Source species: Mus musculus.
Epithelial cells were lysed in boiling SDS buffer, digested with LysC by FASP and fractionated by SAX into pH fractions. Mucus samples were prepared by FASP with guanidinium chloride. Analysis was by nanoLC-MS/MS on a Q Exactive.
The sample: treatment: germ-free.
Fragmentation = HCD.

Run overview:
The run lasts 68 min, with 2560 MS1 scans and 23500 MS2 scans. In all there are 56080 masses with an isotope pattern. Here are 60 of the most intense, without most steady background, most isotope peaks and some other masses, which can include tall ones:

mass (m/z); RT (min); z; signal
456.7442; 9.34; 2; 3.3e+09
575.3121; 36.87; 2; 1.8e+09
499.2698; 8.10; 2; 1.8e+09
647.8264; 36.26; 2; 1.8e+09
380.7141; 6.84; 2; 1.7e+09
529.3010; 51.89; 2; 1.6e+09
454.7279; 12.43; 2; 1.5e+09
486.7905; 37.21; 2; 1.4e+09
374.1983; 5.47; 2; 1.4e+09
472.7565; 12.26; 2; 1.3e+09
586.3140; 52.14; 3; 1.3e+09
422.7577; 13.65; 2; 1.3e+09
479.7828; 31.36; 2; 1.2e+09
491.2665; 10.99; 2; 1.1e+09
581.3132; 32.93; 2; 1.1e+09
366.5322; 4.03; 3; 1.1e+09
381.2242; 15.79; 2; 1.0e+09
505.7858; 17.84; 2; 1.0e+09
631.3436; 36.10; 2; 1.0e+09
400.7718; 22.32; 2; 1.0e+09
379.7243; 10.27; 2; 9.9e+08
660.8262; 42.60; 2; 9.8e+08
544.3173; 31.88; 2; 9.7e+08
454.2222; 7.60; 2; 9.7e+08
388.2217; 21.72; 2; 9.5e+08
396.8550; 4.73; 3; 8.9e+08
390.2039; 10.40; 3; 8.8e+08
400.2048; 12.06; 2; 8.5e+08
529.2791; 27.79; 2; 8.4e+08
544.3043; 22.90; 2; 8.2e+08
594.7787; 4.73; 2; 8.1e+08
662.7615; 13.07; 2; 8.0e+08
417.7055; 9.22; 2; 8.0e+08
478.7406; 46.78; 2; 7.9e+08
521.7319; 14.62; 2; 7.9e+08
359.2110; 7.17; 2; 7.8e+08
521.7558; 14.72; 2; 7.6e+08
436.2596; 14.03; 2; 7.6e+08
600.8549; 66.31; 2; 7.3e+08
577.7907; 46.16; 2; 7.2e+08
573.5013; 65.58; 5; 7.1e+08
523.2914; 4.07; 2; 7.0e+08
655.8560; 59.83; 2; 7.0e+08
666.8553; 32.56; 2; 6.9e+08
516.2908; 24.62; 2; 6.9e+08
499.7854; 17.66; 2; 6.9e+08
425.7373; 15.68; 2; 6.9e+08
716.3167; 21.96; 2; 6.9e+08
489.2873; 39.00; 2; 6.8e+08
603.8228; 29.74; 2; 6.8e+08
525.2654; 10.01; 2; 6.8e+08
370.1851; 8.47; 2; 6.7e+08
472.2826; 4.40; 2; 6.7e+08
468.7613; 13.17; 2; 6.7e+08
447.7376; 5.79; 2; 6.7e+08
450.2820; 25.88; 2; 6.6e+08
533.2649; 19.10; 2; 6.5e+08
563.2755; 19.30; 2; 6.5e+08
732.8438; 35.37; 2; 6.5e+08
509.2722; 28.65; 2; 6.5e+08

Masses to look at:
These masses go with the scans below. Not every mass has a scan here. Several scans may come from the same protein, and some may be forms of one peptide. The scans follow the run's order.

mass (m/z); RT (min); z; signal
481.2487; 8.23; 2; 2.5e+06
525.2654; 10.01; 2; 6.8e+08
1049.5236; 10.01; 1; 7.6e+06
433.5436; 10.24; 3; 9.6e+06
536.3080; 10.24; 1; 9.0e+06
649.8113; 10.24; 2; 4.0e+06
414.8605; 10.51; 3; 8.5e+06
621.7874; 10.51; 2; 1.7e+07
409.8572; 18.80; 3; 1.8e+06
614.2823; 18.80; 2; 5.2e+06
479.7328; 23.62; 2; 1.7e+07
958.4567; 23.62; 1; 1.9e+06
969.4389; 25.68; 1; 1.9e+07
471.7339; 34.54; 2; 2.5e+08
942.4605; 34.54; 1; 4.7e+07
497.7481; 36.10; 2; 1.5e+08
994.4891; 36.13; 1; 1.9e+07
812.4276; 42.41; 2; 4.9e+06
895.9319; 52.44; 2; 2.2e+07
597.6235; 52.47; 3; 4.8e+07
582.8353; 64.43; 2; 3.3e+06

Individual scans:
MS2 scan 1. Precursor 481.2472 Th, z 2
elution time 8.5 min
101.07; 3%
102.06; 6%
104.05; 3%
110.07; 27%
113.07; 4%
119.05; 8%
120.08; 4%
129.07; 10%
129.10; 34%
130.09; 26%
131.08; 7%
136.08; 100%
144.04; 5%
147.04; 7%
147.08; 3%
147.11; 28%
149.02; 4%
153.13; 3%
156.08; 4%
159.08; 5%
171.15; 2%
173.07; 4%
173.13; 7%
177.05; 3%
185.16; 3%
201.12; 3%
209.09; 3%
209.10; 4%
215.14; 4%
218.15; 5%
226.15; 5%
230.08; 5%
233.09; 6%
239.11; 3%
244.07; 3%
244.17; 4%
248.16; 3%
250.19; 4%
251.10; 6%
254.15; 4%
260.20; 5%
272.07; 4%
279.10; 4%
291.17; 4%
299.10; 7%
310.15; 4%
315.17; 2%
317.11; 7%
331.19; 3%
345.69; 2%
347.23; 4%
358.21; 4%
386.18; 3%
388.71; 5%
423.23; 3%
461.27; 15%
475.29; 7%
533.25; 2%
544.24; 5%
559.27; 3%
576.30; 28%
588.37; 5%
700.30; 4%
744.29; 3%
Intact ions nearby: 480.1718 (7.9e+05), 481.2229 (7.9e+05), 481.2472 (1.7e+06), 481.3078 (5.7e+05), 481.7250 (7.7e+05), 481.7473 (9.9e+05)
Annotated peaks: -
Candidate peptides: no confident match

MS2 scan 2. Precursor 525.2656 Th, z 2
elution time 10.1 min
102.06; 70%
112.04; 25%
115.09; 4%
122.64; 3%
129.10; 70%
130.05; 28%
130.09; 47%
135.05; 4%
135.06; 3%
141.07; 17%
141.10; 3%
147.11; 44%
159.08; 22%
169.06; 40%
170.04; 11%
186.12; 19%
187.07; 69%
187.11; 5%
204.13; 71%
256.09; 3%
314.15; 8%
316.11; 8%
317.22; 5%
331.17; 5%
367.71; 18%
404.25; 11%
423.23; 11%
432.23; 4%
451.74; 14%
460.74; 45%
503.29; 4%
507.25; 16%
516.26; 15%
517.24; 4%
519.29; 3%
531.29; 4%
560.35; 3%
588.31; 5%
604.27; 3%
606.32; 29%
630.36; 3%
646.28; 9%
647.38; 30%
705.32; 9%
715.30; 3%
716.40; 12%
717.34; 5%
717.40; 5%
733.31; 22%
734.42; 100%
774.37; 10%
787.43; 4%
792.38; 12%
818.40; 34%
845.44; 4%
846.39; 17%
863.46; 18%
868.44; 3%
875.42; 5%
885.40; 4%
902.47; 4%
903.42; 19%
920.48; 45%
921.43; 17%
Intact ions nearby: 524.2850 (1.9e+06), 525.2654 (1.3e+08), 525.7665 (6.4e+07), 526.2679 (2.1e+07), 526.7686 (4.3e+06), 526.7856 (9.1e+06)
Annotated peaks:
m/z 147.11: y1 +K
m/z 204.13: y2 +G
m/z 317.22: y3 +L
m/z 404.25: y4 +S
m/z 560.35: y5 +R
m/z 647.38: y6 +S
m/z 734.42: y7 +S
m/z 367.71: y7^2
m/z 863.46: y8 +E
m/z 432.23: y8^2
m/z 920.48: y9 +G
m/z 460.74: y9^2
m/z 130.05: b1 +[+42.0106]-S
m/z 187.07: b2 +G
m/z 316.11: b3 +E
m/z 646.28: b6 +SSR
m/z 733.31: b7 +S
m/z 846.39: b8 +L
m/z 903.42: b9 +G
m/z 129.10: y1-H2O
m/z 130.09: y1-NH3
m/z 186.12: y2-H2O
m/z 187.11: y2-NH3
m/z 630.36: y6-NH3
m/z 716.40: y7-H2O
m/z 717.40: y7-NH3
m/z 845.44: y8-H2O
m/z 423.23: y8-H2O^2
m/z 902.47: y9-H2O
m/z 451.74: y9-H2O^2
m/z 169.06: b2-H2O
m/z 715.30: b7-H2O
m/z 885.40: b9-H2O
m/z 102.06: a1
m/z 159.08: a2
m/z 705.32: a7
m/z 818.40: a8
m/z 875.42: a9
m/z 516.26: parent-H2O^2
m/z 331.17: SSR internal
Candidate peptides: {"[+42.0106]-SGESSRSLGK": "almost certain, 99%"}
From: Glutathione S-transferase omega-1 (Gsto1, O09131)

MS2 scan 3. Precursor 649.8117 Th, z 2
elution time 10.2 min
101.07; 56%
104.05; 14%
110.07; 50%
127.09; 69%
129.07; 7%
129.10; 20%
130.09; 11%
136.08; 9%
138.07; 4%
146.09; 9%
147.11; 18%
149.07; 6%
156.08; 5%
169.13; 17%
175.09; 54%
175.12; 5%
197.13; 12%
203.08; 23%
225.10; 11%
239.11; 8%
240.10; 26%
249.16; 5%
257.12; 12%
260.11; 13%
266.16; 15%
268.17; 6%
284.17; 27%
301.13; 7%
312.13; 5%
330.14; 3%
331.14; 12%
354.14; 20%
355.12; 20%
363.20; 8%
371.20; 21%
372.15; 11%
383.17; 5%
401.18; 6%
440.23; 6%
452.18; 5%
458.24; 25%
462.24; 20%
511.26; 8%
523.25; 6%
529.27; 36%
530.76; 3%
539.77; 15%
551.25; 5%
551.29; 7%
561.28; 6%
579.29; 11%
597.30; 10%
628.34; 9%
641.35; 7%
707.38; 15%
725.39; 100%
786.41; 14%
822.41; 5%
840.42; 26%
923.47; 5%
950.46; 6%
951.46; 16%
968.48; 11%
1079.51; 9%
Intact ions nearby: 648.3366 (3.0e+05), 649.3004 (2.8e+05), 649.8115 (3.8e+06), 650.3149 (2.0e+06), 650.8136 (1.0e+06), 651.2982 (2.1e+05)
Annotated peaks:
m/z 147.11: y1 +K
m/z 284.17: y2 +H
m/z 371.20: y3 +S
m/z 458.24: y4 +S
m/z 529.27: y5 +A
m/z 628.34: y6 +V
m/z 725.39: y7 +P
m/z 363.20: y7^2
m/z 840.42: y8 +D
m/z 968.48: y9 +Q
m/z 203.08: b2 +AM
m/z 331.14: b3 +Q
m/z 129.10: y1-H2O
m/z 130.09: y1-NH3
m/z 266.16: y2-H2O
m/z 440.23: y4-H2O
m/z 511.26: y5-H2O
m/z 707.38: y7-H2O
m/z 822.41: y8-H2O
m/z 950.46: y9-H2O
m/z 951.46: y9-NH3
m/z 1079.51: y10-NH3
m/z 539.77: y10-H2O^2
m/z 175.09: a2
m/z 169.13: PV-CO internal
m/z 197.13: PV internal
m/z 225.10: SH internal
m/z 257.12: QQ internal
m/z 260.11: MQ internal
m/z 268.17: PVA internal
m/z 312.13: SSH internal
m/z 372.15: QQD internal
m/z 383.17: ASSH internal
m/z 579.29: PVASSH internal
m/z 101.07: imm Q
m/z 104.05: imm M
m/z 110.07: imm H
Candidate peptides: {"AMQQDPVASSHK": "almost certain, 99%"}
From: Glutathione S-transferase omega-1 (Gsto1, O09131)

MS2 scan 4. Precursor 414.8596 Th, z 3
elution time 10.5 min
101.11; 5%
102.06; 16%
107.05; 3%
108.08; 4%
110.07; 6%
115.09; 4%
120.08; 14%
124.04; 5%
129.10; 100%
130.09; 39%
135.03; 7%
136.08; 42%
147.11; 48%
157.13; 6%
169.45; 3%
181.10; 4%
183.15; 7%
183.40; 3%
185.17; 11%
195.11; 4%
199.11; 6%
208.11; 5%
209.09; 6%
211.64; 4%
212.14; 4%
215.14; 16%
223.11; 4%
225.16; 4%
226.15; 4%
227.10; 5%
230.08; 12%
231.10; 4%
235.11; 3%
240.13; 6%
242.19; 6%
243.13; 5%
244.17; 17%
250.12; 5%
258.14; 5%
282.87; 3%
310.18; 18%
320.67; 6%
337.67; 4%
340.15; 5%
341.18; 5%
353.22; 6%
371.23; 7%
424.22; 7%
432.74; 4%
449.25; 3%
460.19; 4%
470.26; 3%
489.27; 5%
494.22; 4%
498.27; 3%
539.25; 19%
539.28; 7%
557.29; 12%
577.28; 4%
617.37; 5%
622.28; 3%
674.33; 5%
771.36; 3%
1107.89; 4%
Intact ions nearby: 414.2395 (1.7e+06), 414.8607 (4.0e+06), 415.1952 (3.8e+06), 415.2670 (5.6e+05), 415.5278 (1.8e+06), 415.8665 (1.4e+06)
Annotated peaks:
m/z 147.11: y1 +K
m/z 310.18: y2 +Y
m/z 424.22: y3 +N
m/z 539.25: y4 +D
m/z 242.19: b2 +KL
m/z 371.23: b3 +E
m/z 557.29: b5 +EG
m/z 129.10: y1-H2O
m/z 130.09: y1-NH3
m/z 622.28: y5-CH4SO
m/z 225.16: b2-NH3
m/z 353.22: b3-H2O
m/z 539.28: b5-H2O
m/z 101.11: a1
m/z 102.06: imm E
m/z 136.08: imm Y
Candidate peptides: {"KLEEGM[+15.9949]DNYK": "almost certain, 99%"}
From: Glutathione S-transferase omega-1 (Gsto1, O09131)

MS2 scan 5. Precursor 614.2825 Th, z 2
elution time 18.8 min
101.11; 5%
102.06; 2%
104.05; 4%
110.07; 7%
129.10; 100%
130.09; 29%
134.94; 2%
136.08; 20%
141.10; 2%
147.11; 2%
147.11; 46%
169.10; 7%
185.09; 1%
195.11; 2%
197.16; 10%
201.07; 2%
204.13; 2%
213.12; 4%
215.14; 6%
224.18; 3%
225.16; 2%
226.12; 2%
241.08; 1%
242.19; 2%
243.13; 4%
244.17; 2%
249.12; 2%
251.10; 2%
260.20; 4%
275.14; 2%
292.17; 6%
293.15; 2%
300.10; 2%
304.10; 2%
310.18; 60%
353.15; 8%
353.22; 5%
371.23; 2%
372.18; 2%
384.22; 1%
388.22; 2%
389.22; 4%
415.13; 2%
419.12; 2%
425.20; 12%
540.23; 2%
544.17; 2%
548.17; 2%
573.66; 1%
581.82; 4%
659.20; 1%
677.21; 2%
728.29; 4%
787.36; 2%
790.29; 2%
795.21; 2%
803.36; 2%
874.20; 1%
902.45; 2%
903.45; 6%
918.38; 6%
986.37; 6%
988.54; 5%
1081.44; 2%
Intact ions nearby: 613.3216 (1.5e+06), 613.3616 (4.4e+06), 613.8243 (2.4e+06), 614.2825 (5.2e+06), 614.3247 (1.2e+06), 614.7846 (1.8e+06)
Relative to scan 4, this peptide measures about 15.01 Da lighter. Shared peaks include scan 4's b2, b3, y1 and y2.
Annotated peaks:
m/z 147.11: y1 +K
m/z 310.18: y2 +Y
m/z 425.20: y3 +N[+0.9840]
m/z 540.23: y4 +D
m/z 728.29: y6 +GM
m/z 986.37: y8 +EE
m/z 242.19: b2 +KL
m/z 371.23: b3 +E
m/z 803.36: b7
m/z 918.38: b8 +N[+0.9840]
m/z 1081.44: b9 +Y
m/z 129.10: y1-H2O
m/z 130.09: y1-NH3
m/z 292.17: y2-H2O
m/z 293.15: y2-NH3
m/z 224.18: b2-H2O
m/z 225.16: b2-NH3
m/z 353.22: b3-H2O
m/z 101.11: a1
m/z 215.14: LE-CO internal
m/z 243.13: LE internal
m/z 304.10: GMD internal
m/z 372.18: LEE internal
m/z 419.12: GMDN[+0.9840] internal
m/z 102.06: imm E
m/z 104.05: imm M
m/z 136.08: imm Y
Candidate peptides: {"KLEEGMDN[+0.9840]YK": "almost certain, 99%"}
From: Glutathione S-transferase omega-1 (Gsto1, O09131)

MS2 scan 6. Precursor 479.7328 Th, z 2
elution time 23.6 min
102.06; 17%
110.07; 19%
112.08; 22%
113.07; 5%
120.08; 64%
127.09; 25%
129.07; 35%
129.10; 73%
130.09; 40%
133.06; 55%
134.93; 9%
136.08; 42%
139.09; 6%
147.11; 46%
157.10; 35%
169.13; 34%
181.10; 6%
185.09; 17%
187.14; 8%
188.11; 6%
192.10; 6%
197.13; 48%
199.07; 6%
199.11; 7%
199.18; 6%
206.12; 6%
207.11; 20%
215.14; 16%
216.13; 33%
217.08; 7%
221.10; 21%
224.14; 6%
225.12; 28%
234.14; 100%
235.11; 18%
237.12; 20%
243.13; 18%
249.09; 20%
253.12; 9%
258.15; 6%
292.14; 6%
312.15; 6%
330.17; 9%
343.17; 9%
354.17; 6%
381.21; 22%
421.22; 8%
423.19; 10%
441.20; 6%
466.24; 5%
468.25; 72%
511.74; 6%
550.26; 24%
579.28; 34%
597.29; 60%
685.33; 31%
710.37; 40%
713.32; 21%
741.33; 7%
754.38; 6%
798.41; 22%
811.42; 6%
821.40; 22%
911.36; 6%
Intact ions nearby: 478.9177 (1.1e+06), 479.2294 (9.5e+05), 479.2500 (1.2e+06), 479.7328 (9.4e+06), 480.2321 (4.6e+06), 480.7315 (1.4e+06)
Annotated peaks:
m/z 147.11: y1 +K
m/z 234.14: y2 +S
m/z 381.21: y3 +F
m/z 468.25: y4 +S
m/z 597.29: y5 +E
m/z 710.37: y6 +L
m/z 811.42: y7 +T
m/z 249.09: b2 +M[+15.9949]T
m/z 129.10: y1-H2O
m/z 130.09: y1-NH3
m/z 216.13: y2-H2O
m/z 579.28: y5-H2O
m/z 185.09: b2-CH4SO
m/z 221.10: a2
m/z 312.15: LES-H2O internal
m/z 330.17: LES internal
m/z 102.06: imm E
m/z 120.08: imm F
Candidate peptides: {"M[+15.9949]TLESFSK": "almost certain, 99%"}
From: Glutathione S-transferase omega-1 (Gsto1, O09131)

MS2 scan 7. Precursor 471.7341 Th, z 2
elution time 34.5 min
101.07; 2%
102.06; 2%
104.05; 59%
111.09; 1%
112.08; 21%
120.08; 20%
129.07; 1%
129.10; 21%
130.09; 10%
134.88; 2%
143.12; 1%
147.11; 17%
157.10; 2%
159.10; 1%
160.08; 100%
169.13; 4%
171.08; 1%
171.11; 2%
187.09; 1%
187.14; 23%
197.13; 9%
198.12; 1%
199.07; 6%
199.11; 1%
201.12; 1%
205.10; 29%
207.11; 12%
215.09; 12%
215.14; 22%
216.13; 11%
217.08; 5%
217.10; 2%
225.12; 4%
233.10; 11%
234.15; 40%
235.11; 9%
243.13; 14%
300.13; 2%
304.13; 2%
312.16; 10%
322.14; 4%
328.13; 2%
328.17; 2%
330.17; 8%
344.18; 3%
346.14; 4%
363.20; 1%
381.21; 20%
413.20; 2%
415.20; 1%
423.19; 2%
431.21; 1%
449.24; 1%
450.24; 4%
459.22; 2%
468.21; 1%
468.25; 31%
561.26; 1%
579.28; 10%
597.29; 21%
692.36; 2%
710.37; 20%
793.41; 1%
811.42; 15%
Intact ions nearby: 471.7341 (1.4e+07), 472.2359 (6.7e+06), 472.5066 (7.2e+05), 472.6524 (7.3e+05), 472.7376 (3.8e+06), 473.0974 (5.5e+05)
Relative to scan 6, this peptide measures about 16.00 Da lighter. Shared peaks include scan 6's y1, y2, y3, y4, y5, y6 and y7. Shifted by that mass: scan 6's b2 to 233.10.
Annotated peaks:
m/z 147.11: y1 +K
m/z 234.15: y2 +S
m/z 381.21: y3 +F
m/z 468.25: y4 +S
m/z 597.29: y5 +E
m/z 710.37: y6 +L
m/z 811.42: y7 +T
m/z 233.10: b2 +MT
m/z 129.10: y1-H2O
m/z 130.09: y1-NH3
m/z 216.13: y2-H2O
m/z 363.20: y3-H2O
m/z 450.24: y4-H2O
m/z 579.28: y5-H2O
m/z 692.36: y6-H2O
m/z 793.41: y7-H2O
m/z 215.09: b2-H2O
m/z 328.17: b3-H2O
m/z 205.10: a2
m/z 187.14: TL-CO internal
m/z 197.13: TL-H2O internal
m/z 199.07: ES-H2O internal
m/z 207.11: SF-CO internal
m/z 215.14: TL internal
m/z 217.08: ES internal
m/z 217.10: SF-H2O internal
m/z 225.12: LE-H2O internal
m/z 235.11: SF internal
m/z 243.13: LE internal
m/z 304.13: SFS-H2O internal
m/z 312.16: LES-H2O internal
m/z 322.14: SFS internal
m/z 330.17: LES internal
m/z 344.18: TLE internal
m/z 431.21: TLES internal
m/z 102.06: imm E
m/z 104.05: imm M
m/z 120.08: imm F
Candidate peptides: {"MTLESFSK": "almost certain, 99%"}
From: Glutathione S-transferase omega-1 (Gsto1, O09131)

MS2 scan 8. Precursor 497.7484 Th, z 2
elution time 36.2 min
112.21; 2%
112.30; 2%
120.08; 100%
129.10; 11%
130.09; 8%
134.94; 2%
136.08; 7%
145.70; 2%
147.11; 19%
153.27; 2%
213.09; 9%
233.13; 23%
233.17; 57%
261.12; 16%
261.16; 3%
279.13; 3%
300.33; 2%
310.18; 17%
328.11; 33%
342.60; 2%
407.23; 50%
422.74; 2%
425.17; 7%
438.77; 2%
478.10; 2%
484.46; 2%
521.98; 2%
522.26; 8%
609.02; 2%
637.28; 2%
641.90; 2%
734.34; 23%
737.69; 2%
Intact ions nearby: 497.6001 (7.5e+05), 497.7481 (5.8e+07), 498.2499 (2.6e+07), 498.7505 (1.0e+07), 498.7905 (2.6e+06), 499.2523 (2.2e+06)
Annotated peaks:
m/z 147.11: y1 +K
m/z 310.18: y2 +Y
m/z 407.23: y3 +P
m/z 522.26: y4 +D
m/z 637.28: y5 +D
m/z 734.34: y6 +P
m/z 261.16: b2 +LF
m/z 129.10: y1-H2O
m/z 130.09: y1-NH3
m/z 233.17: a2
m/z 213.09: PD internal
m/z 233.13: PY-CO internal
m/z 261.12: PY internal
m/z 328.11: PDD internal
m/z 425.17: PDDP internal
m/z 120.08: imm F
m/z 136.08: imm Y
Candidate peptides: {"LFPDDPYK": "almost certain, 99%"}
From: Glutathione S-transferase omega-1 (Gsto1, O09131)

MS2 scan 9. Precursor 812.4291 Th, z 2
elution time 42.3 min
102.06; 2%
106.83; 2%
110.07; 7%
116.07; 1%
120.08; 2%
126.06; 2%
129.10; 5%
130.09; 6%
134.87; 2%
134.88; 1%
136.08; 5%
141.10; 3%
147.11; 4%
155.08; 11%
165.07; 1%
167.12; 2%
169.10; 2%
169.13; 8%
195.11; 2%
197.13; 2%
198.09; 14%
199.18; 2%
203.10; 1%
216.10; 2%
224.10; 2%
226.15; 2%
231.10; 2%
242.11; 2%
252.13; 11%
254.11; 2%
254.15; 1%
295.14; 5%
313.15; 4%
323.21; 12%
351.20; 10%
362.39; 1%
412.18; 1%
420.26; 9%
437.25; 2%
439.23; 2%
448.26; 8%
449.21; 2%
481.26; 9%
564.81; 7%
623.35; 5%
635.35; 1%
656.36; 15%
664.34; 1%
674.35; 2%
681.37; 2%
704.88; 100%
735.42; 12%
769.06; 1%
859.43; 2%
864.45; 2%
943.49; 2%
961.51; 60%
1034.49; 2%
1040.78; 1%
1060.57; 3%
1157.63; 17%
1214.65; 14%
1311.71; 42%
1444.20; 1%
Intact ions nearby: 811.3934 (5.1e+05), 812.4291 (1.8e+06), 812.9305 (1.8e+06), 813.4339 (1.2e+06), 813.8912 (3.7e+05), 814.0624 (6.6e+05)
Annotated peaks:
m/z 437.25: y3 +RVY
m/z 735.42: y6 +GQI
m/z 864.45: y7 +E
m/z 961.51: y8 +P
m/z 481.26: y8^2
m/z 1060.57: y9 +V
m/z 1157.63: y10 +P
m/z 1214.65: y11 +G
m/z 1311.71: y12 +P
m/z 656.36: y12^2
m/z 704.88: y13^2 +P
m/z 216.10: b3 +GSA
m/z 313.15: b4 +P
m/z 943.49: y8-H2O
m/z 198.09: b3-H2O
m/z 295.14: b4-H2O
m/z 449.21: b6-H2O
m/z 141.10: AP-CO internal
m/z 155.08: PG internal
m/z 167.12: PP-CO internal
m/z 169.10: AP internal
m/z 169.13: PV-CO internal
m/z 195.11: PP internal
m/z 197.13: PV internal
m/z 252.13: PPG internal
m/z 254.15: GPV internal
m/z 351.20: PGPV internal
m/z 412.18: PEGQ internal
m/z 448.26: PPGPV internal
m/z 681.37: PEGQIR internal
m/z 102.06: imm E
m/z 136.08: imm Y
Candidate peptides: {"GSAPPGPVPEGQIRVY": "almost certain, 99%"}
From: Glutathione S-transferase omega-1 (Gsto1, O09131)

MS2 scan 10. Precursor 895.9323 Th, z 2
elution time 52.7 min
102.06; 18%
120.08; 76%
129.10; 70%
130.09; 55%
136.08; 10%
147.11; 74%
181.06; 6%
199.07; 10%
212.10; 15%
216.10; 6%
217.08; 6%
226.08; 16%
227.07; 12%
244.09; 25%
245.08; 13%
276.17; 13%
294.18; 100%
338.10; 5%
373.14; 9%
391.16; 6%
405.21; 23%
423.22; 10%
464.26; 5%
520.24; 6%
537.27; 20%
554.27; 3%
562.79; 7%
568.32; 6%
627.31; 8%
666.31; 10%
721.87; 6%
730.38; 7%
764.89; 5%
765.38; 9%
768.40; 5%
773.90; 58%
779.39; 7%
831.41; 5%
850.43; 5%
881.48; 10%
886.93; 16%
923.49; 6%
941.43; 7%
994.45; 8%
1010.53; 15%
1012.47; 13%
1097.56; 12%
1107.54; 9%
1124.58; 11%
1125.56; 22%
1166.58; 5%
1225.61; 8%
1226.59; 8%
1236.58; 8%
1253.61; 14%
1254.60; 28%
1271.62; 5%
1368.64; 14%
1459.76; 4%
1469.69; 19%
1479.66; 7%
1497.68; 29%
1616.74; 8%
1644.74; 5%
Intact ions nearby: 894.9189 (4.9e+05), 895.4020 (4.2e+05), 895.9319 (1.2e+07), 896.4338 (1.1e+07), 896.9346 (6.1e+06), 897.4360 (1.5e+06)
Annotated peaks:
m/z 147.11: y1 +K
m/z 294.18: y2 +F
m/z 423.22: y3 +E
m/z 537.27: y4 +N
m/z 666.31: y5 +E
m/z 779.39: y6 +L
m/z 850.43: y7 +A
m/z 1459.76: y12
m/z 730.38: y12^2
m/z 773.90: y13^2 +S
m/z 831.41: y14^2 +D
m/z 245.08: b2 +ED
m/z 941.43: b8
m/z 1012.47: b9 +A
m/z 1125.56: b10 +L
m/z 1254.60: b11 +E
m/z 1368.64: b12 +N
m/z 1497.68: b13 +E
m/z 1644.74: b14 +F
m/z 129.10: y1-H2O
m/z 130.09: y1-NH3
m/z 276.17: y2-H2O
m/z 405.21: y3-H2O
m/z 520.24: y4-NH3
m/z 721.87: y12-NH3^2
m/z 764.89: y13-H2O^2
m/z 765.38: y13-NH3^2
m/z 227.07: b2-H2O
m/z 994.45: b9-H2O
m/z 1107.54: b10-H2O
m/z 554.27: b10-H2O^2
m/z 1236.58: b11-H2O
m/z 1479.66: b13-H2O
m/z 102.06: a1
m/z 217.08: a2
m/z 1097.56: a10
m/z 1469.69: a13
m/z 886.93: parent-H2O^2
m/z 212.10: PN internal
m/z 216.10: EN-CO internal
m/z 226.08: EN-H2O internal
m/z 244.09: EN internal
m/z 373.14: ENE internal
m/z 391.16: NEF internal
m/z 120.08: imm F
Candidate peptides: {"EDSPNLREALENEFK": "almost certain, 99%"}
From: Glutathione S-transferase omega-1 (Gsto1, O09131)

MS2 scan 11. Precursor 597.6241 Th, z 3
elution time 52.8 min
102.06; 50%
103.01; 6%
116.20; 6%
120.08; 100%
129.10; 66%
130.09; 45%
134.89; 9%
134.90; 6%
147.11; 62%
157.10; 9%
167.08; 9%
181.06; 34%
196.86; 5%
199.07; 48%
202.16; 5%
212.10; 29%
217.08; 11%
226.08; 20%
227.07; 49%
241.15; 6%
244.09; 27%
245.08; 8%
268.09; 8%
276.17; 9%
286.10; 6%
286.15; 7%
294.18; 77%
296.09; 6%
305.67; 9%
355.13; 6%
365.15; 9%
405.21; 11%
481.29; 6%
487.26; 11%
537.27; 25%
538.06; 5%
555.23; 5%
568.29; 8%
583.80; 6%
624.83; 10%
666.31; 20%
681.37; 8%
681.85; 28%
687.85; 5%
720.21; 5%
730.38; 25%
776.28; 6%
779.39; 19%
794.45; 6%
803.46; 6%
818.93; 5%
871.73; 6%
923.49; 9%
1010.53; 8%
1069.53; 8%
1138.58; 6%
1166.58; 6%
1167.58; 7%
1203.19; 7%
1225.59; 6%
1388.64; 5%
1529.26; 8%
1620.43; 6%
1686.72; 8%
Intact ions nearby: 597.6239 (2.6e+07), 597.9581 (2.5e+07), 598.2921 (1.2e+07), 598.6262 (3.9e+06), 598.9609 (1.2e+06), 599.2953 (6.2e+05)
The same neutral mass as scan 10, at another charge and at about the same time. Recurring here: that scan's b2, y1, y2, y4, y5, y6 and y12^2.
Annotated peaks:
m/z 147.11: y1 +K
m/z 294.18: y2 +F
m/z 537.27: y4 +NE
m/z 666.31: y5 +E
m/z 779.39: y6 +L
m/z 568.29: y9^2 +REA
m/z 624.83: y10^2 +L
m/z 681.85: y11^2 +N
m/z 730.38: y12^2 +P
m/z 487.26: y12^3
m/z 245.08: b2 +ED
m/z 129.10: y1-H2O
m/z 130.09: y1-NH3
m/z 276.17: y2-H2O
m/z 405.21: y3-H2O
m/z 227.07: b2-H2O
m/z 102.06: a1
m/z 217.08: a2
m/z 212.10: PN internal
m/z 226.08: EN-H2O internal
m/z 244.09: EN internal
m/z 286.15: RE internal
m/z 481.29: PNLR internal
m/z 681.37: PNLREA internal
m/z 120.08: imm F
Candidate peptides: {"EDSPNLREALENEFK": "almost certain, 99%"}
From: Glutathione S-transferase omega-1 (Gsto1, O09131)

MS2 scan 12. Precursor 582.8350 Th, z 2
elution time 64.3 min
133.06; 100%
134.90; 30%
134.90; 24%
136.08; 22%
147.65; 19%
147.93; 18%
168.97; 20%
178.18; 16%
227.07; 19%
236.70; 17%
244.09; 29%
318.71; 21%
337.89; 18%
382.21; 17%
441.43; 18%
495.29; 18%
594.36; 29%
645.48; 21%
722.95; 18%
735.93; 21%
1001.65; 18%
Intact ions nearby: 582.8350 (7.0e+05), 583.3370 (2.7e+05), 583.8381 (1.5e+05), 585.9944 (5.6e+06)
Annotated peaks:
m/z 133.06: y1 +N
m/z 382.21: b4
m/z 495.29: b5 +L
m/z 594.36: b6 +V
m/z 244.09: y2-H2O
Candidate peptides: {"NPLGLVPVLEN": "highly likely, 90%"}
From: Glutathione S-transferase omega-1 (Gsto1, O09131)

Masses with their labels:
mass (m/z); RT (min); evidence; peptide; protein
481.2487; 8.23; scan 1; unlabelled; -
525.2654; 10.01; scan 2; [+42.0106]-SGESSRSLGK; Gsto1
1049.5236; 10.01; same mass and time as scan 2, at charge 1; [+42.0106]-SGESSRSLGK; Gsto1
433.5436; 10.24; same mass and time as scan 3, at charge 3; AMQQDPVASSHK; Gsto1
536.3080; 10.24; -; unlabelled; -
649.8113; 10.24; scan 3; AMQQDPVASSHK; Gsto1
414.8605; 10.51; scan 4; KLEEGM[+15.9949]DNYK; Gsto1
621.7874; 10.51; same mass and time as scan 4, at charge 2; KLEEGM[+15.9949]DNYK; Gsto1
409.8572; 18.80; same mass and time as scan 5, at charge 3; KLEEGMDN[+0.9840]YK; Gsto1
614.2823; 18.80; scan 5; KLEEGMDN[+0.9840]YK; Gsto1
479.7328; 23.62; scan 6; M[+15.9949]TLESFSK; Gsto1
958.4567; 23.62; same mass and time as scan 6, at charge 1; M[+15.9949]TLESFSK; Gsto1
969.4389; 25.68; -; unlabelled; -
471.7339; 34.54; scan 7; MTLESFSK; Gsto1
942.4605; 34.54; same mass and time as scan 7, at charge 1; MTLESFSK; Gsto1
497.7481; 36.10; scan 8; LFPDDPYK; Gsto1
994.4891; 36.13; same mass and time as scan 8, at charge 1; LFPDDPYK; Gsto1
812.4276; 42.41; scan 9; GSAPPGPVPEGQIRVY; Gsto1
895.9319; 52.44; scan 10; EDSPNLREALENEFK; Gsto1
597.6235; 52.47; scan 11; EDSPNLREALENEFK; Gsto1
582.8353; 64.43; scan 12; NPLGLVPVLEN; Gsto1

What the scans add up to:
- Scans 2, 3, 4, 5, 6, 7, 8, 9, 10, 11 and 12: 8 peptides of Glutathione S-transferase omega-1 (Gsto1, O09131). These scans cover residues 2-27, 67-77, 102-109, 115-122, 137-161 and 204-215 of its 240 residues.